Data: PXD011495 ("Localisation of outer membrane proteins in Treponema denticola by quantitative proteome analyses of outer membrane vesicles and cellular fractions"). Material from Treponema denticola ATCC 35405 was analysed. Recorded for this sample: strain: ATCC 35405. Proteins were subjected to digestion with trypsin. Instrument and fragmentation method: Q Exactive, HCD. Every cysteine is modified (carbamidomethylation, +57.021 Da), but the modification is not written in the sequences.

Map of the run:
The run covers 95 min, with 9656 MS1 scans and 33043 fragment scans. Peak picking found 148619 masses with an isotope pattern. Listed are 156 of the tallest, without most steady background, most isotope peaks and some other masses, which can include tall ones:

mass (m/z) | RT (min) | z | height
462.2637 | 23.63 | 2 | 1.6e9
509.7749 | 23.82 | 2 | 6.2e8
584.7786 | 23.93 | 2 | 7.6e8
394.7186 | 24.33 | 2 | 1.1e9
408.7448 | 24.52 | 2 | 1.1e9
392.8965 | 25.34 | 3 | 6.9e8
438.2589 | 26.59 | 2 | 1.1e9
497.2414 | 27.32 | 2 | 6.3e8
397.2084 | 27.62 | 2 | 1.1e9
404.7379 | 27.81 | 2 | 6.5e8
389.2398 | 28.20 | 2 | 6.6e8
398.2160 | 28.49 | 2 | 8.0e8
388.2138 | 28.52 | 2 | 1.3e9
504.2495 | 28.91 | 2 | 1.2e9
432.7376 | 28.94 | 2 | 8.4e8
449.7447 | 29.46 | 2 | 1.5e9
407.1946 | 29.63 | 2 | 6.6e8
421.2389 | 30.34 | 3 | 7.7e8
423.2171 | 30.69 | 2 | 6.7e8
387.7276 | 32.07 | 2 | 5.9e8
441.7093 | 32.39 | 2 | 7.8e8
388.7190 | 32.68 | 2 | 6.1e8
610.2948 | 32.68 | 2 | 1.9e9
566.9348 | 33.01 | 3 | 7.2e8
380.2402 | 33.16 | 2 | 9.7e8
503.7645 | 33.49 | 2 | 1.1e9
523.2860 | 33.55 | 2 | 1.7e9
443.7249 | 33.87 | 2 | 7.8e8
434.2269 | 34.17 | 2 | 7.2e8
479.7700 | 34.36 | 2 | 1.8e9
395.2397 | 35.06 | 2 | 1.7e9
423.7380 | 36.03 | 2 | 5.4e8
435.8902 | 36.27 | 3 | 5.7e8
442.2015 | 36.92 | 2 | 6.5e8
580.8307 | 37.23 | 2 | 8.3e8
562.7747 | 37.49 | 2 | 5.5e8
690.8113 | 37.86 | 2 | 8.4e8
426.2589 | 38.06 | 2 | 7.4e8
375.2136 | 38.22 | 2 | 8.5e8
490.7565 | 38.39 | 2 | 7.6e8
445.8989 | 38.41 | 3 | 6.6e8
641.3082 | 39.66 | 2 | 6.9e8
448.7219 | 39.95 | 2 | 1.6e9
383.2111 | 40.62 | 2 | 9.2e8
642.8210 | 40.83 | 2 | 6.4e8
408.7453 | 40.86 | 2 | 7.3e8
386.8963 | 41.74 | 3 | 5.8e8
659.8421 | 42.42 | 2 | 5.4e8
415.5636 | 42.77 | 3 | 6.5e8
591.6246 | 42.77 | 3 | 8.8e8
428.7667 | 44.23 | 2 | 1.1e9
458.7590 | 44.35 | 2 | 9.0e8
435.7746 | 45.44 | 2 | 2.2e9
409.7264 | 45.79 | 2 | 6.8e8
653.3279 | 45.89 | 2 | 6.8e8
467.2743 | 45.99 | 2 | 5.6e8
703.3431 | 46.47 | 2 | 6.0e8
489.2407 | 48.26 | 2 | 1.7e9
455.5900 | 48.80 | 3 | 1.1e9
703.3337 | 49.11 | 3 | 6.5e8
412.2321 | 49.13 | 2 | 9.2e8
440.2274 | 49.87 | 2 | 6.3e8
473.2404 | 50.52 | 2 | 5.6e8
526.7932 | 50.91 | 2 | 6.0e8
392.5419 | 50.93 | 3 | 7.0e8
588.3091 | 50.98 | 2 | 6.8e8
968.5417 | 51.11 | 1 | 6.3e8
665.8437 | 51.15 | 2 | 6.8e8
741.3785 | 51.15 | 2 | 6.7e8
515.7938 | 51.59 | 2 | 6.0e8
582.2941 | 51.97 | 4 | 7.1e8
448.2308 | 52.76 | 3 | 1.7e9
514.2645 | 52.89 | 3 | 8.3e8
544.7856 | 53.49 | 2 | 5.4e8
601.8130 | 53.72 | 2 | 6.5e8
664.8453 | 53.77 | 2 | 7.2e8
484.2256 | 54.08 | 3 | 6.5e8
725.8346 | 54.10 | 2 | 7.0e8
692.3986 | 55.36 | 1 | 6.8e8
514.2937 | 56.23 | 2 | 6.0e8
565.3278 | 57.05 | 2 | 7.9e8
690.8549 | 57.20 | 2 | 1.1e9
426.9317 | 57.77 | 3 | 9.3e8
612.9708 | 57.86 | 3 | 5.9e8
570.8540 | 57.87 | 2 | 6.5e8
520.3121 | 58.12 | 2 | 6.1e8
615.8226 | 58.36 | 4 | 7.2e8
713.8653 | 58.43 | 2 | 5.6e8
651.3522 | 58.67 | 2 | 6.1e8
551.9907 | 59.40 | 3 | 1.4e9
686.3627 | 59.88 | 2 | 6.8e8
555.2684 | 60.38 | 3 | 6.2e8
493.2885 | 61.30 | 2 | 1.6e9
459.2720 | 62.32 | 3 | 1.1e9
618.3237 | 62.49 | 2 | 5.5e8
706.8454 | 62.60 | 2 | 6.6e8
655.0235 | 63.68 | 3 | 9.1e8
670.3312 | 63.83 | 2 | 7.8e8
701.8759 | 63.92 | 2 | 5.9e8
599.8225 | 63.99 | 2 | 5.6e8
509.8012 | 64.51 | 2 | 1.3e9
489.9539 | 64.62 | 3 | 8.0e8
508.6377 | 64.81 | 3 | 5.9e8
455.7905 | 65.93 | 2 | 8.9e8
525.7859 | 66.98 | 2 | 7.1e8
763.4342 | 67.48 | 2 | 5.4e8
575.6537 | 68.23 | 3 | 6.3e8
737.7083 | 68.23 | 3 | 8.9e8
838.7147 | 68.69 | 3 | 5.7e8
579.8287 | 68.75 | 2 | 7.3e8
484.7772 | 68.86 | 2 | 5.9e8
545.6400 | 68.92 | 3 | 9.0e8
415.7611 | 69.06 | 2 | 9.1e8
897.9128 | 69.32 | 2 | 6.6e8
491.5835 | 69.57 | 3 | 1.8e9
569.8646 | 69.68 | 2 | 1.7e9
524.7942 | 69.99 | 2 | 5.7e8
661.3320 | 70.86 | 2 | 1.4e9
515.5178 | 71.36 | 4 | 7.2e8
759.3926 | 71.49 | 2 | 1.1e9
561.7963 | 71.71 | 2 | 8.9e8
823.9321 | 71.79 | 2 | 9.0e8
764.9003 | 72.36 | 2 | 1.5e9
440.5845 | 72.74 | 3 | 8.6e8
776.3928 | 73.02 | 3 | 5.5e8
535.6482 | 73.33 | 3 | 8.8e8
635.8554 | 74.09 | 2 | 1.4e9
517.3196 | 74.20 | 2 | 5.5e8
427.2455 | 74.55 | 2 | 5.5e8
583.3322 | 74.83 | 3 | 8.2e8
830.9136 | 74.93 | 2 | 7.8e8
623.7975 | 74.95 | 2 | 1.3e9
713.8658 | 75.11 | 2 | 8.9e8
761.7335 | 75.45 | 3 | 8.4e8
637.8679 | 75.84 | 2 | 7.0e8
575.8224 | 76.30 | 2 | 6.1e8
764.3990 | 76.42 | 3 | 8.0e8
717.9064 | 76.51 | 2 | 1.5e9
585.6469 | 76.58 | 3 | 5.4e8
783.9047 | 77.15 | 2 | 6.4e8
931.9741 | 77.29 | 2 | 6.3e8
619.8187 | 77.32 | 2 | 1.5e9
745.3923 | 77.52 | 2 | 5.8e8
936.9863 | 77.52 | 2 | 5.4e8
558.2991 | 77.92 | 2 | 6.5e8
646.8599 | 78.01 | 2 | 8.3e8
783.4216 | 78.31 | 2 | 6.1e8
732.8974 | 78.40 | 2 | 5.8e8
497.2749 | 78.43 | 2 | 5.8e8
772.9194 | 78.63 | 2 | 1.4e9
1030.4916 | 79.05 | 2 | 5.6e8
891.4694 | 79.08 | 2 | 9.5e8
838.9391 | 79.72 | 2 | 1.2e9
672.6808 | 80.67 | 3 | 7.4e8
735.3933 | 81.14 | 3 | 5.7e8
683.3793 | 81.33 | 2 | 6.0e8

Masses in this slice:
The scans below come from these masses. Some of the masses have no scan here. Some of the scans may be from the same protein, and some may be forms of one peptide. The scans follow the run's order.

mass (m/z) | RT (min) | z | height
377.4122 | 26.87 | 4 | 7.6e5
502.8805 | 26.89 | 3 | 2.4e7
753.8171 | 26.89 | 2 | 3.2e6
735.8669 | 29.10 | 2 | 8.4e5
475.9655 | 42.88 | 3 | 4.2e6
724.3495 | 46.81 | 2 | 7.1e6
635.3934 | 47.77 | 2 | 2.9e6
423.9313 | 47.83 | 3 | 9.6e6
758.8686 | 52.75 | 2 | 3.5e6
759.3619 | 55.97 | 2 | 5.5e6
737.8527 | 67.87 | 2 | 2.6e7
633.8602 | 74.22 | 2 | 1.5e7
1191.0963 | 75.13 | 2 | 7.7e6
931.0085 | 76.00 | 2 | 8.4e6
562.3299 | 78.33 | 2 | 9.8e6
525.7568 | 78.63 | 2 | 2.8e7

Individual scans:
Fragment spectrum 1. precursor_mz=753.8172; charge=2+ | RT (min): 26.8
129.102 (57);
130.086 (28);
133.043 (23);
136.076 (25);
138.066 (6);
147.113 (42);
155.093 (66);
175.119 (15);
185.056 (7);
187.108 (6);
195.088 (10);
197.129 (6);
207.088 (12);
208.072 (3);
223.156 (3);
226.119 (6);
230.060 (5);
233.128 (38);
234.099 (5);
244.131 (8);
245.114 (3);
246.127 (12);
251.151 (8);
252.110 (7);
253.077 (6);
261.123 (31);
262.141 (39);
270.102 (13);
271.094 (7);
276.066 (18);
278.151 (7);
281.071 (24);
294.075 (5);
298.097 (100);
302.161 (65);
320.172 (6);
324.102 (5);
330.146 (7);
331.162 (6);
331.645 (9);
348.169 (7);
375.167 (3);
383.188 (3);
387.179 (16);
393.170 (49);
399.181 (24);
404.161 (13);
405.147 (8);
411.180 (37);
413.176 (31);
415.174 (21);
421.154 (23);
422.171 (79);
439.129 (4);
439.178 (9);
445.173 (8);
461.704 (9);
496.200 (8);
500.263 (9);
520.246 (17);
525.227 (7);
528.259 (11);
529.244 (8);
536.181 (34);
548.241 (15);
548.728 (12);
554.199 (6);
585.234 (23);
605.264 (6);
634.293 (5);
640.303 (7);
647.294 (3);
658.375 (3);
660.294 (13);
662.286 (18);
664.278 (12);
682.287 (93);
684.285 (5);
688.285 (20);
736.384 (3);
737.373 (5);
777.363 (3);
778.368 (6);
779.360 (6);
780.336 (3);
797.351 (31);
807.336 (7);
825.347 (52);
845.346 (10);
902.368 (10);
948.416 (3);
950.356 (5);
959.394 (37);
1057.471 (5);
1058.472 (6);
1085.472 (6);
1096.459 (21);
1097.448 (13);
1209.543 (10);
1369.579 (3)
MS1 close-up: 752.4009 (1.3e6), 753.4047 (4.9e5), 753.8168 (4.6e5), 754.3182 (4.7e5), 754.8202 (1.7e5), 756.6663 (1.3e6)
Fragment assignments: 298.10 -> b2, 682.29 -> y5, 422.17 -> y3, 129.10 -> y1-H2O, 825.35 -> b7, 393.17 -> b3-H2O, 147.11 -> y1, 262.14 -> y2, 233.13 -> internal YP-CO, 411.18 -> b3, 959.39 -> y8, 536.18 -> internal PYCD, 797.35 -> a7, 261.12 -> internal YP, 413.18 -> b7++, 130.09 -> y1-NH3, 136.08 -> imm(Y), 133.04 -> imm(C(cam)), 585.23 -> y4, 421.15 -> internal PYC, 1096.46 -> y9, 415.17 -> internal HGGY, 276.07 -> internal CD, 662.29 -> b6, 520.25 -> a4, 548.24 -> b4, 404.16 -> y3-H2O, 270.10 -> a2, 664.28 -> y5-H2O, 548.73 -> y9++, 1209.54 -> y10, 845.35 -> y6, 902.37 -> y7, 195.09 -> internal HG, 331.65 -> b6++, 461.70 -> b8++, 244.13 -> y2-H2O, 405.15 -> y3-NH3, 251.15 -> internal LH, 807.34 -> b7-H2O, 252.11 -> internal HGG, 605.26 -> b5, 1058.47 -> a9 M+1, 1085.47 -> b9, 324.10 -> internal YC, 1057.47 -> a9, 634.29 -> a6, 439.13 -> internal YCD, 383.19 -> a3, 1369.58 -> y11, 223.16 -> internal LH-CO, 375.17 -> internal GGYP, 245.11 -> y2-NH3
Top candidate: HCLHGGYPYCDK
Estimated probability: 99%

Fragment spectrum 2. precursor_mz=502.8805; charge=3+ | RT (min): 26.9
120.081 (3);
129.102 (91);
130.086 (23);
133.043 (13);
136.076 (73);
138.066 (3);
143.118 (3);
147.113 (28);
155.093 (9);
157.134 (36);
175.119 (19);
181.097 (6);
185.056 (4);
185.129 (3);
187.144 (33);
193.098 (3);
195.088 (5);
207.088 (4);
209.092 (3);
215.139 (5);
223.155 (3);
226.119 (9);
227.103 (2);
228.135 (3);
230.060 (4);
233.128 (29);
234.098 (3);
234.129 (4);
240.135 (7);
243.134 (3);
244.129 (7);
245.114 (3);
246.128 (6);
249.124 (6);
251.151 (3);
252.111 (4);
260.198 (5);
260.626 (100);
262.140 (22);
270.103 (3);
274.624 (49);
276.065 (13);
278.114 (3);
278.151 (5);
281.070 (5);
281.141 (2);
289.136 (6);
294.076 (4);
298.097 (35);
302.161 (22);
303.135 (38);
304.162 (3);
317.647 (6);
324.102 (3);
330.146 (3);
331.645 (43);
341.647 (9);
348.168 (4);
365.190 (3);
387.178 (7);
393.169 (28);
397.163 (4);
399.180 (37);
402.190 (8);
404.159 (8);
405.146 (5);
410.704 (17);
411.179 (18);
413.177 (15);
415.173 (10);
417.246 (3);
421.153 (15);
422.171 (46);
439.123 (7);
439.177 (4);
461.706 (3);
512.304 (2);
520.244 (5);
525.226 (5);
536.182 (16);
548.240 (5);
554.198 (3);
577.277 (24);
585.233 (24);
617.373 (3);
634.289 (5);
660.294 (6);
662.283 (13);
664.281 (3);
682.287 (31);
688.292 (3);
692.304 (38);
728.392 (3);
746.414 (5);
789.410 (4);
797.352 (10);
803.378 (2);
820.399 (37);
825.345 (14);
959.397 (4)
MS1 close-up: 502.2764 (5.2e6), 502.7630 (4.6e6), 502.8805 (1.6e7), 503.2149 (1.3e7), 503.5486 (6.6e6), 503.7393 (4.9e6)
Same neutral mass as scan 1, at another charge and at about the same time. The peaks in common include that scan's b7++, b8++, y1, y2, y3, y4, y5 and y8.
Fragment assignments: 129.10 -> y1-H2O, 136.08 -> imm(Y), 274.62 -> b4++, 422.17 -> y3, 331.65 -> b6++, 303.14 -> b5++, 298.10 -> b2, 682.29 -> y5, 147.11 -> y1, 393.17 -> b3-H2O, 585.23 -> y4, 130.09 -> y1-NH3, 262.14 -> y2, 411.18 -> b3, 536.18 -> internal PYCD, 421.15 -> internal PYC, 413.18 -> b7++, 825.35 -> b7, 276.07 -> internal CD, 133.04 -> imm(C(cam)), 662.28 -> b6, 797.35 -> a7, 415.17 -> internal HGGY, 341.65 -> y5++, 404.16 -> y3-H2O, 244.13 -> y2-H2O, 195.09 -> internal HG, 520.24 -> a4, 634.29 -> a6, 548.24 -> b4, 405.15 -> y3-NH3, 252.11 -> internal HGG, 959.40 -> y8, 245.11 -> y2-NH3, 324.10 -> internal YC, 664.28 -> y5-H2O, 270.10 -> a2, 223.16 -> internal LH-CO, 278.11 -> internal GGY, 251.15 -> internal LH, 461.71 -> b8++
Top candidate: HCLHGGYPYCDK
Estimated probability: 99%

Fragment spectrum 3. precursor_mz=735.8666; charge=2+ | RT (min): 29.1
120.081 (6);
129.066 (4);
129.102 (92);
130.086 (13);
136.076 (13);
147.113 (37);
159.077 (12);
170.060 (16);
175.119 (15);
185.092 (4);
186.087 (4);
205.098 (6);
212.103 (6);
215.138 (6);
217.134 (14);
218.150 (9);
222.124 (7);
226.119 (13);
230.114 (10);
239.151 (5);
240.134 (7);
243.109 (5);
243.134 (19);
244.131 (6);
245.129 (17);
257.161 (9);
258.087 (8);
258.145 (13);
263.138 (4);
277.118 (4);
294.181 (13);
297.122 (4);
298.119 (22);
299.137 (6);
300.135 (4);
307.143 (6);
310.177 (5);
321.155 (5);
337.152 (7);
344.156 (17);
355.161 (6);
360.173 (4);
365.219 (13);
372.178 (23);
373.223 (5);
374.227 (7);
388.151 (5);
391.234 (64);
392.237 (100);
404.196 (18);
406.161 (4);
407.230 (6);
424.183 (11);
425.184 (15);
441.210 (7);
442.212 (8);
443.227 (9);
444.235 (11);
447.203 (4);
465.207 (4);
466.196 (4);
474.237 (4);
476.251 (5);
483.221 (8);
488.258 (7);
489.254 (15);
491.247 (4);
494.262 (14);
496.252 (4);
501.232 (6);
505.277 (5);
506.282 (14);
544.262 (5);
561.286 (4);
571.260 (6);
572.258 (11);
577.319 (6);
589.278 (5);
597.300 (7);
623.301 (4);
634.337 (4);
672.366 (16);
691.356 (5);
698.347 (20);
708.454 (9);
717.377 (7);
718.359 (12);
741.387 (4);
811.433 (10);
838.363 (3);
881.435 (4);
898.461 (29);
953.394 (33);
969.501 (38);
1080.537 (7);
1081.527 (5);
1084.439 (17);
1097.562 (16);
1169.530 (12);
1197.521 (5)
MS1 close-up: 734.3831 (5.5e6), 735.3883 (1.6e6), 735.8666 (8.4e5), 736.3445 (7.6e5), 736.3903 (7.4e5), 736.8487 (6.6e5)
Fragment assignments: 969.50 -> y9, 898.46 -> y8, 698.35 -> y6, 1097.56 -> y10, 175.12 -> y1, 136.08 -> imm(Y), 811.43 -> y7, 483.22 -> b4-H2O, 1080.54 -> y10-NH3, 597.30 -> y5, 355.16 -> b3-H2O, 501.23 -> b4, 476.25 -> y9-H2O++, 321.16 -> y2-NH3, 496.25 -> y4, 881.44 -> y8-NH3
Top candidate: EDKQASITTSAYR via the M+1 peak
Estimated probability: 98%

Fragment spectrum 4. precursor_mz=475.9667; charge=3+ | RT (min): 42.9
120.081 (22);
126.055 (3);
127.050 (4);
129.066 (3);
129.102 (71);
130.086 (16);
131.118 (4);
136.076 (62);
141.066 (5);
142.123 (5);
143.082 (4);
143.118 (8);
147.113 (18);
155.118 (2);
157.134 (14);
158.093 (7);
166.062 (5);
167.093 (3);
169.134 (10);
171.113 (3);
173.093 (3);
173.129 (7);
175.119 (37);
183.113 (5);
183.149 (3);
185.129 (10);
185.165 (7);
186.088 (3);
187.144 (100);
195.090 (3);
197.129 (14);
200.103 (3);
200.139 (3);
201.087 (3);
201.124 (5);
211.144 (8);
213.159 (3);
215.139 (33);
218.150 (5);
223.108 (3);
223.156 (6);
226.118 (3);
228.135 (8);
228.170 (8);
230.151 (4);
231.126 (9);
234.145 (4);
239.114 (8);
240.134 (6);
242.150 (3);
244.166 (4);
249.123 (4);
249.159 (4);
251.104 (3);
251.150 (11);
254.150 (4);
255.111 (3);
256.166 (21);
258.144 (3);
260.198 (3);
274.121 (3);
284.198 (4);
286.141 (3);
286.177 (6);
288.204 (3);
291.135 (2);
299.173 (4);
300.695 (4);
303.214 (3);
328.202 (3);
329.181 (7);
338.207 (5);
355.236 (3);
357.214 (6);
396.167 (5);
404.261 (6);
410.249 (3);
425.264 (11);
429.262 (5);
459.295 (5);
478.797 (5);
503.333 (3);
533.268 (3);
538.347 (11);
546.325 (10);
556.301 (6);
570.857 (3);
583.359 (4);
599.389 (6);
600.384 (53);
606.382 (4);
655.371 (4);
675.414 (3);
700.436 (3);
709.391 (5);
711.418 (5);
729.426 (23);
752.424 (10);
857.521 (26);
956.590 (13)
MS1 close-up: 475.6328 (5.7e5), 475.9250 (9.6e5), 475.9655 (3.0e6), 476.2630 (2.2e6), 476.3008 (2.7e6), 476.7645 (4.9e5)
Fragment assignments: 187.14 -> a2, 600.38 -> y5, 175.12 -> y1, 215.14 -> b2, 857.52 -> y7, 729.43 -> y6, 256.17 -> internal LAA, 197.13 -> b2-H2O, 956.59 -> y8, 158.09 -> y1-NH3, 286.18 -> b3, 404.26 -> y3, 357.21 -> b4, 429.26 -> y7++, 478.80 -> y8++, 711.42 -> y6-H2O, 583.36 -> y5-NH3, 284.20 -> internal AIV, 606.38 -> y11++, 300.70 -> y5++, 503.33 -> y4, 570.86 -> y10++, 355.24 -> internal AAIV, 303.21 -> y2
Top candidate: TLAAIVKEPVTKR
Estimated probability: 99%

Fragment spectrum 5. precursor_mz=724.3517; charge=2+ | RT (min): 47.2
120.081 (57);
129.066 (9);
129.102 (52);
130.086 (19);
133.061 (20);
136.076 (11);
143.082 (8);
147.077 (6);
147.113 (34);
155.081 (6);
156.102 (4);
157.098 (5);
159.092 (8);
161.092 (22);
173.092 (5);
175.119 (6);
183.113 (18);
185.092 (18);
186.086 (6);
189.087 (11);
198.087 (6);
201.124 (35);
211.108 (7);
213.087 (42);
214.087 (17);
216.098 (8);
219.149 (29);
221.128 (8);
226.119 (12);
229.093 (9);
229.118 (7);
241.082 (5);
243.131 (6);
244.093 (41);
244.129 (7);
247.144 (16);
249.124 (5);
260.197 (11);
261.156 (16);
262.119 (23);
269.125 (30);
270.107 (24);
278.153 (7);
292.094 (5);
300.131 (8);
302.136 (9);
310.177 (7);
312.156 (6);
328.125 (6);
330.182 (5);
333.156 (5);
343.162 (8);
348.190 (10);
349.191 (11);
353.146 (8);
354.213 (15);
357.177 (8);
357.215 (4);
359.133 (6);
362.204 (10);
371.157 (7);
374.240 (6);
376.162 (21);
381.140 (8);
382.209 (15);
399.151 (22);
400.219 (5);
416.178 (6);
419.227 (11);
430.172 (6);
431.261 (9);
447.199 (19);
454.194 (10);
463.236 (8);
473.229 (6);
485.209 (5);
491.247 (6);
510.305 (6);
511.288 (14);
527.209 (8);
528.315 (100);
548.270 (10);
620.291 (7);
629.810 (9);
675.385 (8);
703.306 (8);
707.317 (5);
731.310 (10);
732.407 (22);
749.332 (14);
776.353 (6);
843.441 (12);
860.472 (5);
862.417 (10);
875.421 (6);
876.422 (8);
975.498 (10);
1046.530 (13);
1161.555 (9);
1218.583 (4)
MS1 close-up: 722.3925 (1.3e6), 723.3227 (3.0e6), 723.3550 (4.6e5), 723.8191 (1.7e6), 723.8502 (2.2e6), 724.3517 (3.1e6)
Fragment assignments: 528.32 -> y5, 120.08 -> imm(F), 129.10 -> y1-H2O, 147.11 -> y1, 269.13 -> internal PGN, 270.11 -> internal PDG, 732.41 -> y7, 399.15 -> internal PDGE, 161.09 -> a2, 130.09 -> y1-NH3, 382.21 -> internal PGNL, 511.29 -> y5-NH3, 1046.53 -> y10, 843.44 -> y8-NH3, 189.09 -> b2, 260.20 -> y2, 1161.56 -> y11, 629.81 -> y12++, 431.26 -> y4, 675.39 -> y6, 527.21 -> internal PDGEQ, 374.24 -> y3, 333.16 -> internal QGF, 860.47 -> y8, 357.22 -> y3-NH3
Top candidate: TSPDGEQGFPGNLK via the M+1 peak
Estimated probability: 99%

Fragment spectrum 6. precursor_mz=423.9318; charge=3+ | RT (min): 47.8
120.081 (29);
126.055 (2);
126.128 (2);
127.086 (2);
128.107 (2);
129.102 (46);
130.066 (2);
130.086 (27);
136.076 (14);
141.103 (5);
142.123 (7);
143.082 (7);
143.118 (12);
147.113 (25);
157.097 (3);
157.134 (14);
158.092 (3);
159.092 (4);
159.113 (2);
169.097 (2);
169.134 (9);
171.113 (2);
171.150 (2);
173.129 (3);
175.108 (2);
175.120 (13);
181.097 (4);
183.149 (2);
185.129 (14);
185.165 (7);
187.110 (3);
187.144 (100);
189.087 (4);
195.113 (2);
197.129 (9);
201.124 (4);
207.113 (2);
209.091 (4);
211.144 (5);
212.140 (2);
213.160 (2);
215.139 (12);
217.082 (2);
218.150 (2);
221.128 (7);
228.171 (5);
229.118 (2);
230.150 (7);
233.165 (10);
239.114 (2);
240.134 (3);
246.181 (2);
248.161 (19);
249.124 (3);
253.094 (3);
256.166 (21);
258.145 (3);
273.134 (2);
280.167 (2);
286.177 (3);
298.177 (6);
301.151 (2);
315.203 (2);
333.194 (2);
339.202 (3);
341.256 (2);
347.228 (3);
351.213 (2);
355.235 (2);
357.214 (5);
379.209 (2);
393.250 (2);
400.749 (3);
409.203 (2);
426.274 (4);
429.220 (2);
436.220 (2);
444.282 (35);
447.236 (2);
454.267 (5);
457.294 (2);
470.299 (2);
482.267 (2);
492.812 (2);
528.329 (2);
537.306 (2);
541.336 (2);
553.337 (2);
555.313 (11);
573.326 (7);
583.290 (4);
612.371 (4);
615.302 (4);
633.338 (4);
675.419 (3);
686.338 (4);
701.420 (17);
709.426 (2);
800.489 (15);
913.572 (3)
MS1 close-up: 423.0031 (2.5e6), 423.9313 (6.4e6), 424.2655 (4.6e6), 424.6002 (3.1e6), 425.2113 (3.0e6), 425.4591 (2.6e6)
Against scan 4, the neutral mass is about 156.10 Da lighter. The peaks in common include that scan's b2, b3 and b4. Moved by the same mass: scan 4's y2 to 147.11 (y1 here), y3 to 248.16 (y2 here), y4 to 347.23 (y3 here), y5 to 444.28 (y4 here), y6 to 573.33 (y5 here).
Fragment assignments: 187.14 -> a2, 129.10 -> y1-H2O, 444.28 -> y4, 130.09 -> y1-NH3, 147.11 -> y1, 256.17 -> internal LAA, 248.16 -> y2, 701.42 -> y6, 800.49 -> y7, 157.13 -> internal LA-CO, 185.13 -> internal LA, 215.14 -> b2, 555.31 -> y5-H2O, 197.13 -> b2-H2O, 230.15 -> y2-H2O, 143.08 -> internal AA, 573.33 -> y5, 185.17 -> internal IV-CO, 298.18 -> internal PVT, 228.17 -> internal VK, 454.27 -> internal VKEP, 357.21 -> b4, 201.12 -> internal VT, 426.27 -> y4-H2O, 258.15 -> internal KE, 913.57 -> y8, 173.13 -> internal VT-CO, 400.75 -> y7++, 339.20 -> b4-H2O, 286.18 -> b3, 240.13 -> internal KE-H2O, 347.23 -> y3, 492.81 -> y9++, 355.24 -> internal AAIV, 457.29 -> y8++, 213.16 -> internal IV, 528.33 -> y10++, 280.17 -> internal PVT-H2O, 351.21 -> y6++, 470.30 -> b5, 553.34 -> b11-H2O++, 341.26 -> internal IVK
Top candidate: TLAAIVKEPVTK
Estimated probability: 99%

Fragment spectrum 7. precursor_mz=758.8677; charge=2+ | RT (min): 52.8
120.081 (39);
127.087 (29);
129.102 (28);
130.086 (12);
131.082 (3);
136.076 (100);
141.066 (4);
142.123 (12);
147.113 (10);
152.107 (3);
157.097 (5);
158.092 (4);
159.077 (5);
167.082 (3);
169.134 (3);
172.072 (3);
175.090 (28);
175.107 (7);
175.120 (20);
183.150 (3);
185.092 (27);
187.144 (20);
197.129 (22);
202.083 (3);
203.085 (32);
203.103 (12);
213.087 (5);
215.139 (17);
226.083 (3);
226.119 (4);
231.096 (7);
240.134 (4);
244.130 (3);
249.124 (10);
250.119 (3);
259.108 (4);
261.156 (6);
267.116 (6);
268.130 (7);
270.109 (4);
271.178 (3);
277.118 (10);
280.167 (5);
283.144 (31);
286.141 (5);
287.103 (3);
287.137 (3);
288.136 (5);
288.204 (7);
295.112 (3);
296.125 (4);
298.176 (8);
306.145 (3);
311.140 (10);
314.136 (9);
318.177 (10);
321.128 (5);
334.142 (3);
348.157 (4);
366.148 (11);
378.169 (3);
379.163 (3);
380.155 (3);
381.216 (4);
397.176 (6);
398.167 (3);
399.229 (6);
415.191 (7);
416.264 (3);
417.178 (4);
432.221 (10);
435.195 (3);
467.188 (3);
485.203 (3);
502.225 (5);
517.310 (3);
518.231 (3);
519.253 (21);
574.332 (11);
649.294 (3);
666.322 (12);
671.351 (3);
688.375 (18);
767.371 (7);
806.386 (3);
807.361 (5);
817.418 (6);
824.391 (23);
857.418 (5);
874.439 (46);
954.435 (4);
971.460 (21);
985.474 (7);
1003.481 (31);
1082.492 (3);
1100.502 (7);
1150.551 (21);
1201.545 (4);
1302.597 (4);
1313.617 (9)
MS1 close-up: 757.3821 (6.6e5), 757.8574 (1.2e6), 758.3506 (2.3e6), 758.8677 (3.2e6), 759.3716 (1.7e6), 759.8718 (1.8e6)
Fragment assignments: 120.08 -> imm(F), 129.10 -> y1-H2O, 824.39 -> y8, 197.13 -> b2-H2O, 971.46 -> y9, 519.25 -> y5, 187.14 -> a2, 215.14 -> b2, 666.32 -> y6, 130.09 -> y1-NH3, 147.11 -> y1, 432.22 -> y4, 318.18 -> y3, 298.18 -> b3-H2O, 767.37 -> y7, 415.19 -> y4-NH3, 1100.50 -> y10, 261.16 -> y2, 288.14 -> internal FGT-H2O, 807.36 -> y8-NH3, 502.23 -> y5-NH3, 1201.55 -> y11, 954.44 -> y9-NH3, 1302.60 -> y12, 334.14 -> internal EFG, 1082.49 -> y10-H2O, 378.17 -> internal TEF, 306.15 -> internal FGT, 649.29 -> y6-NH3, 806.39 -> y8-H2O, 244.13 -> y2-NH3
Top candidate: ITTTEFGTFSNGNK
Estimated probability: 99%
Looks chimeric with: AMYFEGENGTQIR, 2+, precursor 758.35. Ions: 175.12 -> y1, 203.09 -> b2, 288.20 -> y2, 366.15 -> b3, 416.26 -> y3, 517.31 -> y4, 574.33 -> y5, 688.38 -> y6, 817.42 -> y7, 874.44 -> y8, 1003.48 -> y9, 1150.55 -> y10, 1313.62 -> y11

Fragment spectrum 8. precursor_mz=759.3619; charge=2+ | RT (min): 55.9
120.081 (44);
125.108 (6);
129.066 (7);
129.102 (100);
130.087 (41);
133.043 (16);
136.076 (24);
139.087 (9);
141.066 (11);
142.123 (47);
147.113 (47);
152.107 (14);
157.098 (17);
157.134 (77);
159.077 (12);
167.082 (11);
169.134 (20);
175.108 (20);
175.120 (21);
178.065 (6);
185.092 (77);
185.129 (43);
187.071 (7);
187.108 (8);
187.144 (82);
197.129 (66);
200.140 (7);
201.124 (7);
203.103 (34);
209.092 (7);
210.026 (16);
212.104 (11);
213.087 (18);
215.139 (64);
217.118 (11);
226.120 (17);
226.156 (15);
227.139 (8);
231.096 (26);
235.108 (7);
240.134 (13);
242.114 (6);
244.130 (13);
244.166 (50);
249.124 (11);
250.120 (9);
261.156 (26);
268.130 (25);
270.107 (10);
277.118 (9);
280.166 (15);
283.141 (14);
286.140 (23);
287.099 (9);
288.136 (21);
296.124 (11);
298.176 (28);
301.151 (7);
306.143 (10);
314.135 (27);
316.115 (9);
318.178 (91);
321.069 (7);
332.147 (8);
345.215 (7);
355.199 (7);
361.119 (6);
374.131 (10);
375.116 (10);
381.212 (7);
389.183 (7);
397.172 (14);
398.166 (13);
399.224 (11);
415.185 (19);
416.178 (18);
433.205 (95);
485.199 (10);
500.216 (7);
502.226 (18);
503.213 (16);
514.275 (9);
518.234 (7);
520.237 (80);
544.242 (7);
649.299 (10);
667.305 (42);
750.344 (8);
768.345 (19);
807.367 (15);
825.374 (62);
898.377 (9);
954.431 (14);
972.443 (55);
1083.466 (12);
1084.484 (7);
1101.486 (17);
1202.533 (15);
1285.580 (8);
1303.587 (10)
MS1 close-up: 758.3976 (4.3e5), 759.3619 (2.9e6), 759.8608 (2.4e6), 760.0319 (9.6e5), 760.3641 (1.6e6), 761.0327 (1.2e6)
Relative to scan 7, this peptide measures about 0.99 Da heavier. Shared peaks include scan 7's b2, y1, y2 and y3. Moved by the same mass: that scan's y4 to 433.21, y5 to 520.24, y6 to 667.31, y8 to 825.37, y9 to 972.44.
Fragment assignments: 129.10 -> y1-H2O, 433.21 -> y4, 318.18 -> y3, 187.14 -> a2, 520.24 -> y5, 185.09 -> internal TT-H2O, 197.13 -> b2-H2O, 215.14 -> b2, 825.37 -> y8, 972.44 -> y9, 147.11 -> y1, 120.08 -> imm(F), 667.31 -> y6, 130.09 -> y1-NH3, 203.10 -> internal TT, 298.18 -> b3-H2O, 314.14 -> internal TTE-H2O, 261.16 -> y2, 231.10 -> internal TE, 288.14 -> internal FGT-H2O, 175.11 -> internal TT-CO, 502.23 -> y5-H2O, 416.18 -> y4-NH3, 213.09 -> internal TE-H2O, 1101.49 -> y10, 503.21 -> y5-NH3, 807.37 -> y8-H2O, 1202.53 -> y11, 954.43 -> y9-H2O, 244.13 -> y2-NH3, 159.08 -> internal GT, 1083.47 -> y10-H2O, 249.12 -> internal TF, 399.22 -> b4-H2O, 141.07 -> internal GT-H2O, 1303.59 -> y12, 306.14 -> internal FGT, 649.30 -> y6-H2O, 374.13 -> internal SN[+0.9840]GN, 277.12 -> internal EF, 287.10 -> internal N[+0.9840]GN, 332.15 -> internal TTE, 1285.58 -> y12-H2O, 301.15 -> y3-NH3, 235.11 -> internal FS
Top candidate: ITTTEFGTFSN[+0.9840]GNK
Estimated probability: 99%

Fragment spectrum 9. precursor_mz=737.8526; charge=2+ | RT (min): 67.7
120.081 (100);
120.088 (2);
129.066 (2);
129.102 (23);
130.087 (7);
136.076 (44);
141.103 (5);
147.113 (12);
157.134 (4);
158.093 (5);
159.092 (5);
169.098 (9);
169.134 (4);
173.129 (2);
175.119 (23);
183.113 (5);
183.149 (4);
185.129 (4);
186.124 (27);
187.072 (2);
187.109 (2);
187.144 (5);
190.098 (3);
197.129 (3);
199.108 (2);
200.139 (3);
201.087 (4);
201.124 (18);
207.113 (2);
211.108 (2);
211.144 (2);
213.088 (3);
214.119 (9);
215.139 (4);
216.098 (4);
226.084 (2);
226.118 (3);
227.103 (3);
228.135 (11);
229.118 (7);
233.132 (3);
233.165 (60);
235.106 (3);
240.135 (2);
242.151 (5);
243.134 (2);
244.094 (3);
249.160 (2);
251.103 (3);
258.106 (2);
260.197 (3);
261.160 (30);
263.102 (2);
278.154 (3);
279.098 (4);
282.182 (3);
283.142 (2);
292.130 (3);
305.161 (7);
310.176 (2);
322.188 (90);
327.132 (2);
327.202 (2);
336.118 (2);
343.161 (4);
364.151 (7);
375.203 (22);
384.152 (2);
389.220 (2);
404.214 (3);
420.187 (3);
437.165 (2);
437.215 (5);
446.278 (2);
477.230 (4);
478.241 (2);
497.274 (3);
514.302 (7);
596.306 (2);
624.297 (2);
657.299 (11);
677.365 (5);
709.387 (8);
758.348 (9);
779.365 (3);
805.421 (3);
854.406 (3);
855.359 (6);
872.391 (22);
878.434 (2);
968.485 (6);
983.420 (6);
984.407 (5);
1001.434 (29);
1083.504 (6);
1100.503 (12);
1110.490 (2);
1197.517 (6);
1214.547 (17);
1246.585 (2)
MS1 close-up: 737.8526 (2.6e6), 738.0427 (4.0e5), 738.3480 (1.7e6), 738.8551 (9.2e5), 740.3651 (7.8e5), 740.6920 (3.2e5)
Fragment assignments: 120.08 -> imm(F), 322.19 -> y2, 233.17 -> a2, 136.08 -> imm(Y), 261.16 -> b2, 1001.43 -> y8, 186.12 -> internal NV-CO, 175.12 -> y1, 375.20 -> b3, 872.39 -> y7, 201.12 -> internal VE-CO, 1214.55 -> y10, 1100.50 -> y9, 228.14 -> internal LN, 657.30 -> y5, 214.12 -> internal NV, 758.35 -> y6, 229.12 -> internal VE, 305.16 -> y2-NH3, 983.42 -> y8-H2O, 855.36 -> y7-NH3, 1197.52 -> y10-NH3, 158.09 -> y1-NH3, 984.41 -> y8-NH3, 437.22 -> y3, 216.10 -> internal NT, 279.10 -> internal YD, 343.16 -> internal NVE, 420.19 -> y3-NH3, 244.09 -> internal EN, 251.10 -> internal YD-CO, 200.14 -> internal LN-CO, 235.11 -> internal DF-CO, 226.08 -> internal EN-H2O, 327.20 -> internal LNV, 336.12 -> internal GYD, 263.10 -> internal DF, 211.11 -> internal VE-H2O, 437.17 -> internal TGYD
Top candidate: FLNVENTGYDFR
Estimated probability: 99%

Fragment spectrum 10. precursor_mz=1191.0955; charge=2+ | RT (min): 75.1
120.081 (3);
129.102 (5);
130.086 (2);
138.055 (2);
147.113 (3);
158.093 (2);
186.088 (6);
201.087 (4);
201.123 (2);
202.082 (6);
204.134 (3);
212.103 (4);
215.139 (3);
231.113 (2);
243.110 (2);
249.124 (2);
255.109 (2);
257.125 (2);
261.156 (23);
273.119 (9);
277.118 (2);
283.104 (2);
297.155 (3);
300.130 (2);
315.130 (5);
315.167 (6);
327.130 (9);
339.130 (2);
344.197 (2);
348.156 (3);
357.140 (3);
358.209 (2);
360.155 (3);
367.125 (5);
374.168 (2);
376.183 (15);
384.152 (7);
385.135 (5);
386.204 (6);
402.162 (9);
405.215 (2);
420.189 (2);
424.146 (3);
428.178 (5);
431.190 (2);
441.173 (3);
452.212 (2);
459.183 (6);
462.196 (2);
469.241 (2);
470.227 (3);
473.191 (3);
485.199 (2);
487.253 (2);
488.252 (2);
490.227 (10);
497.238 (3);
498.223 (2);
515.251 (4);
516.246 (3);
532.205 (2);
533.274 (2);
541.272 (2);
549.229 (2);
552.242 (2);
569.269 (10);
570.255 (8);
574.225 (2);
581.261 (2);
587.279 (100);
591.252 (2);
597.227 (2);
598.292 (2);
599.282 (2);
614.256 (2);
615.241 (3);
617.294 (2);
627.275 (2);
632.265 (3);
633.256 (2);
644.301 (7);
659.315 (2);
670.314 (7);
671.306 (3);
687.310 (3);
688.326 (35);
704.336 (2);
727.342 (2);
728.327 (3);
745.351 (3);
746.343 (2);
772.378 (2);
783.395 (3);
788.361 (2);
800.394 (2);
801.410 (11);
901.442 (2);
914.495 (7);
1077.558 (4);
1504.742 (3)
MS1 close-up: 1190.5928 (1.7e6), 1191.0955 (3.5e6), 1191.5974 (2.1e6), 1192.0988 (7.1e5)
Fragment assignments: 587.28 -> y6, 688.33 -> y7, 261.16 -> y3, 376.18 -> y4, 801.41 -> y8, 569.27 -> y6-H2O, 490.23 -> y5, 273.12 -> internal SNA, 402.16 -> internal SNAE, 327.13 -> internal PND, 570.26 -> y6-NH3, 644.30 -> b6-H2O, 914.50 -> y9, 670.31 -> y7-H2O, 384.15 -> internal PNDG, 386.20 -> b4, 202.08 -> internal SN, 315.17 -> b3, 186.09 -> internal NA, 129.10 -> y1-H2O, 315.13 -> internal NAE, 428.18 -> internal TPND, 201.09 -> internal AE, 515.25 -> b5, 212.10 -> internal PN, 1077.56 -> y10, 671.31 -> y7-NH3, 120.08 -> imm(F), 297.16 -> b3-H2O, 745.35 -> b7-H2O, 441.17 -> internal PNDGG, 147.11 -> y1, 497.24 -> b5-H2O, 1504.74 -> y14, 204.13 -> y2, 783.40 -> y8-H2O, 348.16 -> internal AEF, 215.14 -> internal TL, 249.12 -> internal FT, 498.22 -> b5-NH3, 746.34 -> b7-NH3, 358.21 -> a4, 201.12 -> b2, 231.11 -> internal FT-H2O, 158.09 -> internal NA-CO, 405.22 -> internal QYL, 462.20 -> internal NAEF, 257.13 -> internal QQ, 255.11 -> internal SNA-H2O, 300.13 -> internal GNQ, 277.12 -> internal EF, 130.09 -> y1-NH3, 487.25 -> a5, 533.27 -> internal QQYL, 243.11 -> internal NQ, 420.19 -> internal QQY
Top candidate: ISNAEFTLGNQQYLLTPNDGGK via the M+1 peak
Estimated probability: 99%

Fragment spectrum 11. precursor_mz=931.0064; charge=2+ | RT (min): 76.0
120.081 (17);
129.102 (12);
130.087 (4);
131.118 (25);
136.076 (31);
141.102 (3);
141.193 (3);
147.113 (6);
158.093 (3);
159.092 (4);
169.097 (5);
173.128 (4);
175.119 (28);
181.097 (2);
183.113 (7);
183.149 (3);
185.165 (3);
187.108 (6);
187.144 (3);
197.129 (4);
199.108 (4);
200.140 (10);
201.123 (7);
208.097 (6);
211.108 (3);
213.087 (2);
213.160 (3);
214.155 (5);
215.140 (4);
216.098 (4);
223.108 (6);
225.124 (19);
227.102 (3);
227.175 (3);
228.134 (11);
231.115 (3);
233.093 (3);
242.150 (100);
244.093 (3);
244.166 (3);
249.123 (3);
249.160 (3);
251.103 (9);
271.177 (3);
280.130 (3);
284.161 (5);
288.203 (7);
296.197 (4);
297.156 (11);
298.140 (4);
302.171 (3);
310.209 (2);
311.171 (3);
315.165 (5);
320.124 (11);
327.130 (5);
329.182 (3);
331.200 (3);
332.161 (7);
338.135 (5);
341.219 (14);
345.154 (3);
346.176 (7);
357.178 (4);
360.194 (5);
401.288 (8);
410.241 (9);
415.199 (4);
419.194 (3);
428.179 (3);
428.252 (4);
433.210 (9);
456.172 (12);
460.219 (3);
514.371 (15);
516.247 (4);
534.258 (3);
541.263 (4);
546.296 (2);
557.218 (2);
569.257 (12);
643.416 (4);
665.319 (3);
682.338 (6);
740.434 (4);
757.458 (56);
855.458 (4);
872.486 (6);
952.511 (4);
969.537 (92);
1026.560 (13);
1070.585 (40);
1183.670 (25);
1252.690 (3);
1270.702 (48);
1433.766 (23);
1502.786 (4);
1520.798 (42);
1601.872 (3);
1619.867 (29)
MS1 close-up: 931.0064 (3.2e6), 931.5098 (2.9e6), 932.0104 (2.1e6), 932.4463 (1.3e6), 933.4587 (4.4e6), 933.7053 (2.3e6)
Fragment assignments: 242.15 -> b2, 969.54 -> y8, 757.46 -> y6, 1270.70 -> y11, 1520.80 -> y13, 1070.59 -> y9, 136.08 -> imm(Y), 1619.87 -> y14, 175.12 -> y1, 1183.67 -> y10, 1433.77 -> y12, 225.12 -> b2-NH3, 514.37 -> y4, 341.22 -> b3, 569.26 -> internal PDNEI, 456.17 -> internal PDNE, 297.16 -> internal QVS-H2O, 228.13 -> internal QV, 320.12 -> internal SYS-H2O, 200.14 -> internal QV-CO, 251.10 -> internal SY, 410.24 -> b4-H2O, 401.29 -> y3, 288.20 -> y2, 201.12 -> internal SL, 183.11 -> internal SL-H2O, 682.34 -> internal PDNEII, 223.11 -> internal SY-CO, 872.49 -> y7, 187.11 -> internal VS, 284.16 -> internal SLT-H2O, 338.14 -> internal SYS, 214.16 -> a2, 315.17 -> internal QVS, 169.10 -> internal VS-H2O, 327.13 -> internal PDN, 215.14 -> internal LT, 357.18 -> internal NEI, 1502.79 -> y13-H2O, 197.13 -> internal LT-H2O, 173.13 -> internal SL-CO, 643.42 -> y5, 952.51 -> y8-NH3, 428.25 -> b4, 216.10 -> internal NE-CO, 740.43 -> y6-NH3, 855.46 -> y7-NH3, 199.11 -> internal TP, 1252.69 -> y11-H2O, 271.18 -> y2-NH3, 158.09 -> y1-NH3, 244.09 -> internal NE, 302.17 -> internal SLT, 227.18 -> internal II, 428.18 -> internal TPDN, 233.09 -> internal SY-H2O, 187.14 -> internal LT-CO, 213.09 -> internal PD, 181.10 -> internal TP-H2O
Top candidate: IQVSYSLTPDNEIIIR
Estimated probability: 99%

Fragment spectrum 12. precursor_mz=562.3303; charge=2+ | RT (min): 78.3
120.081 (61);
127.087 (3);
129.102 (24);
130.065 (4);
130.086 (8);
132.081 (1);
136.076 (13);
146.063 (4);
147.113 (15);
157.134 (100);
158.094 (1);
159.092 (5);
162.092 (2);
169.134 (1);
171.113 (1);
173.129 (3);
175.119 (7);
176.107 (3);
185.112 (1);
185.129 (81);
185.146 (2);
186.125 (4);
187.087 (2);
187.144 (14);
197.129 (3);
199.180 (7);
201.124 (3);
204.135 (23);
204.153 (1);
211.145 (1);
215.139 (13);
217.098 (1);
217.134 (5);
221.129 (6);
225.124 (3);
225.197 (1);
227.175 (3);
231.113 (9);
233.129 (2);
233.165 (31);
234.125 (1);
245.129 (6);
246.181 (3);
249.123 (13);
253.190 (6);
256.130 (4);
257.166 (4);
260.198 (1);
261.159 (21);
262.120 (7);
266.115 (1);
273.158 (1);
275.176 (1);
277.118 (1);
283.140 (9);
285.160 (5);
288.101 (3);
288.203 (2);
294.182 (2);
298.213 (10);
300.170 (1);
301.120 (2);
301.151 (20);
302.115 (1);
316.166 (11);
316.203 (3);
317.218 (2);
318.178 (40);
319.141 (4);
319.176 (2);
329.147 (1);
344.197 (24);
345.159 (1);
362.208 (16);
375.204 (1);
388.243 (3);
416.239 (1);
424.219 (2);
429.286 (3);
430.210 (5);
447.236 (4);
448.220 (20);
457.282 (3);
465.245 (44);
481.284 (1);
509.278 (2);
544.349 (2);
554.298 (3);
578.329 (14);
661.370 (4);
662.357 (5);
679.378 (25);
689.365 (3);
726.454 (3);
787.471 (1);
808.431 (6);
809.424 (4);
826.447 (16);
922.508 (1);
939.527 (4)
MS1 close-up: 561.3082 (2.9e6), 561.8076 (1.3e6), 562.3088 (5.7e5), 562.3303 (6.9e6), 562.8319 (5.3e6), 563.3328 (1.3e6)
Fragment assignments: 157.13 -> a2, 185.13 -> b2, 120.08 -> imm(F), 465.25 -> y4, 318.18 -> y3, 233.17 -> internal LF-CO, 679.38 -> y6, 344.20 -> internal LFT-H2O, 129.10 -> y1-H2O, 204.14 -> y2, 261.16 -> internal LF, 301.15 -> y3-NH3, 448.22 -> y4-NH3, 826.45 -> y7, 362.21 -> internal LFT, 147.11 -> y1, 578.33 -> y5, 187.14 -> internal TI-CO, 215.14 -> internal TI, 249.12 -> internal FT, 298.21 -> b3, 231.11 -> internal FT-H2O, 130.09 -> y1-NH3, 262.12 -> internal FN, 199.18 -> internal LL-CO, 221.13 -> internal FT-CO, 808.43 -> y7-H2O, 662.36 -> y6-NH3, 809.42 -> y7-NH3, 319.14 -> internal FNG, 447.24 -> y4-H2O, 186.13 -> y2-H2O, 939.53 -> y8, 661.37 -> y6-H2O, 227.18 -> internal LL, 197.13 -> internal TI-H2O, 509.28 -> internal FTIF, 375.20 -> internal IFN, 234.13 -> internal FN-CO, 922.51 -> y8-NH3
Top candidate: ALLFTIFNGK
Estimated probability: 99%

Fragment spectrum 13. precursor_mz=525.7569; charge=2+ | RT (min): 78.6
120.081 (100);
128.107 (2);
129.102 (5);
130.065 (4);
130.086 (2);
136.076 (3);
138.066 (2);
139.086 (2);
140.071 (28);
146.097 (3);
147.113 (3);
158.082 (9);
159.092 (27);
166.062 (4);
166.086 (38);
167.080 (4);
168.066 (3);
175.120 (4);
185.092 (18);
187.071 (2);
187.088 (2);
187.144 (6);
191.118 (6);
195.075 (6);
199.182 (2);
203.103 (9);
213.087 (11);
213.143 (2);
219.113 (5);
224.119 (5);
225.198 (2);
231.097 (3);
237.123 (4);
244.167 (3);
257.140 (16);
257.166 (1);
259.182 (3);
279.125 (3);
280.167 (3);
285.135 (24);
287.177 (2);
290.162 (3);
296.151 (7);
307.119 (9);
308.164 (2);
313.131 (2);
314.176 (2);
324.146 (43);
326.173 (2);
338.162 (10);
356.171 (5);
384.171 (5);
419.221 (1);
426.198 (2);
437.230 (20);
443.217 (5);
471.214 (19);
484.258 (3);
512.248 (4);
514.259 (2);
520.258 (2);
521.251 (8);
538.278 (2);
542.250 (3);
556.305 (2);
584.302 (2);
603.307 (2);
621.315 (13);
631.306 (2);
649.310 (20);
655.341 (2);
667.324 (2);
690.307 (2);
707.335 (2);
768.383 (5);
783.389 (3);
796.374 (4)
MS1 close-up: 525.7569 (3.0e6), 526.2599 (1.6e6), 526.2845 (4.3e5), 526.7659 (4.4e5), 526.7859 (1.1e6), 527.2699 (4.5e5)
Fragment assignments: 120.08 -> imm(F), 166.09 -> y1, 159.09 -> imm(W), 649.31 -> b5-H2O, 437.23 -> internal LWH, 471.21 -> internal WHF, 213.09 -> b2-H2O, 203.10 -> a2, 521.25 -> y4, 356.17 -> internal HFA, 443.22 -> b7++, 219.11 -> y2-H2O, 796.37 -> b6-H2O, 237.12 -> y2, 512.25 -> b4-H2O, 231.10 -> b2, 542.25 -> internal WHFA, 707.34 -> y5, 584.30 -> internal LWHF, 326.17 -> b3-H2O, 667.32 -> b5, 538.28 -> internal TLWH
Top candidate: ETLWHFAF
Estimated probability: 85%
Also possible: other - 15%

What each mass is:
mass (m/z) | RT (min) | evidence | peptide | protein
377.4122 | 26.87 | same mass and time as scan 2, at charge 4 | HCLHGGYPYCDK | galM
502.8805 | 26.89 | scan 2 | HCLHGGYPYCDK | galM
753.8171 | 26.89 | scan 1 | HCLHGGYPYCDK | galM
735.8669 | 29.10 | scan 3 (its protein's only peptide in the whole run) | EDKQASITTSAYR via the M+1 peak | RNA methyltransferase, TrmH family (Q73J63) (rests on one peptide)
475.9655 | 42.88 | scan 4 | TLAAIVKEPVTKR | galM
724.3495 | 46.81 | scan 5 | TSPDGEQGFPGNLK via the M+1 peak | galM
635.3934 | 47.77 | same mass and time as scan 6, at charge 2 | TLAAIVKEPVTK | galM
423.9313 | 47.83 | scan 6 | TLAAIVKEPVTK | galM
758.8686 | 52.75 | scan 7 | ITTTEFGTFSNGNK | galM
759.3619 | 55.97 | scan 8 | ITTTEFGTFSN[+0.9840]GNK | galM
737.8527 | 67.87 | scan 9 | FLNVENTGYDFR | galM
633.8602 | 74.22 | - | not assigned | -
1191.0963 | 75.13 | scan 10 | ISNAEFTLGNQQYLLTPNDGGK via the M+1 peak | galM
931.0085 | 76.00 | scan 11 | IQVSYSLTPDNEIIIR | galM
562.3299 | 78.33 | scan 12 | ALLFTIFNGK | galM
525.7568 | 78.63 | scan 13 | ETLWHFAF | galM

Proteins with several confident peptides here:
- Scans 1, 2, 4, 5, 6, 7, 8, 9, 10, 11, 12 and 13: 10 peptides of Aldose 1-epimerase (galM, Q73MZ9). These scans cover residues 3-26, 81-114, 135-164, 224-235, 266-278 and 344-351 of its 351 residues.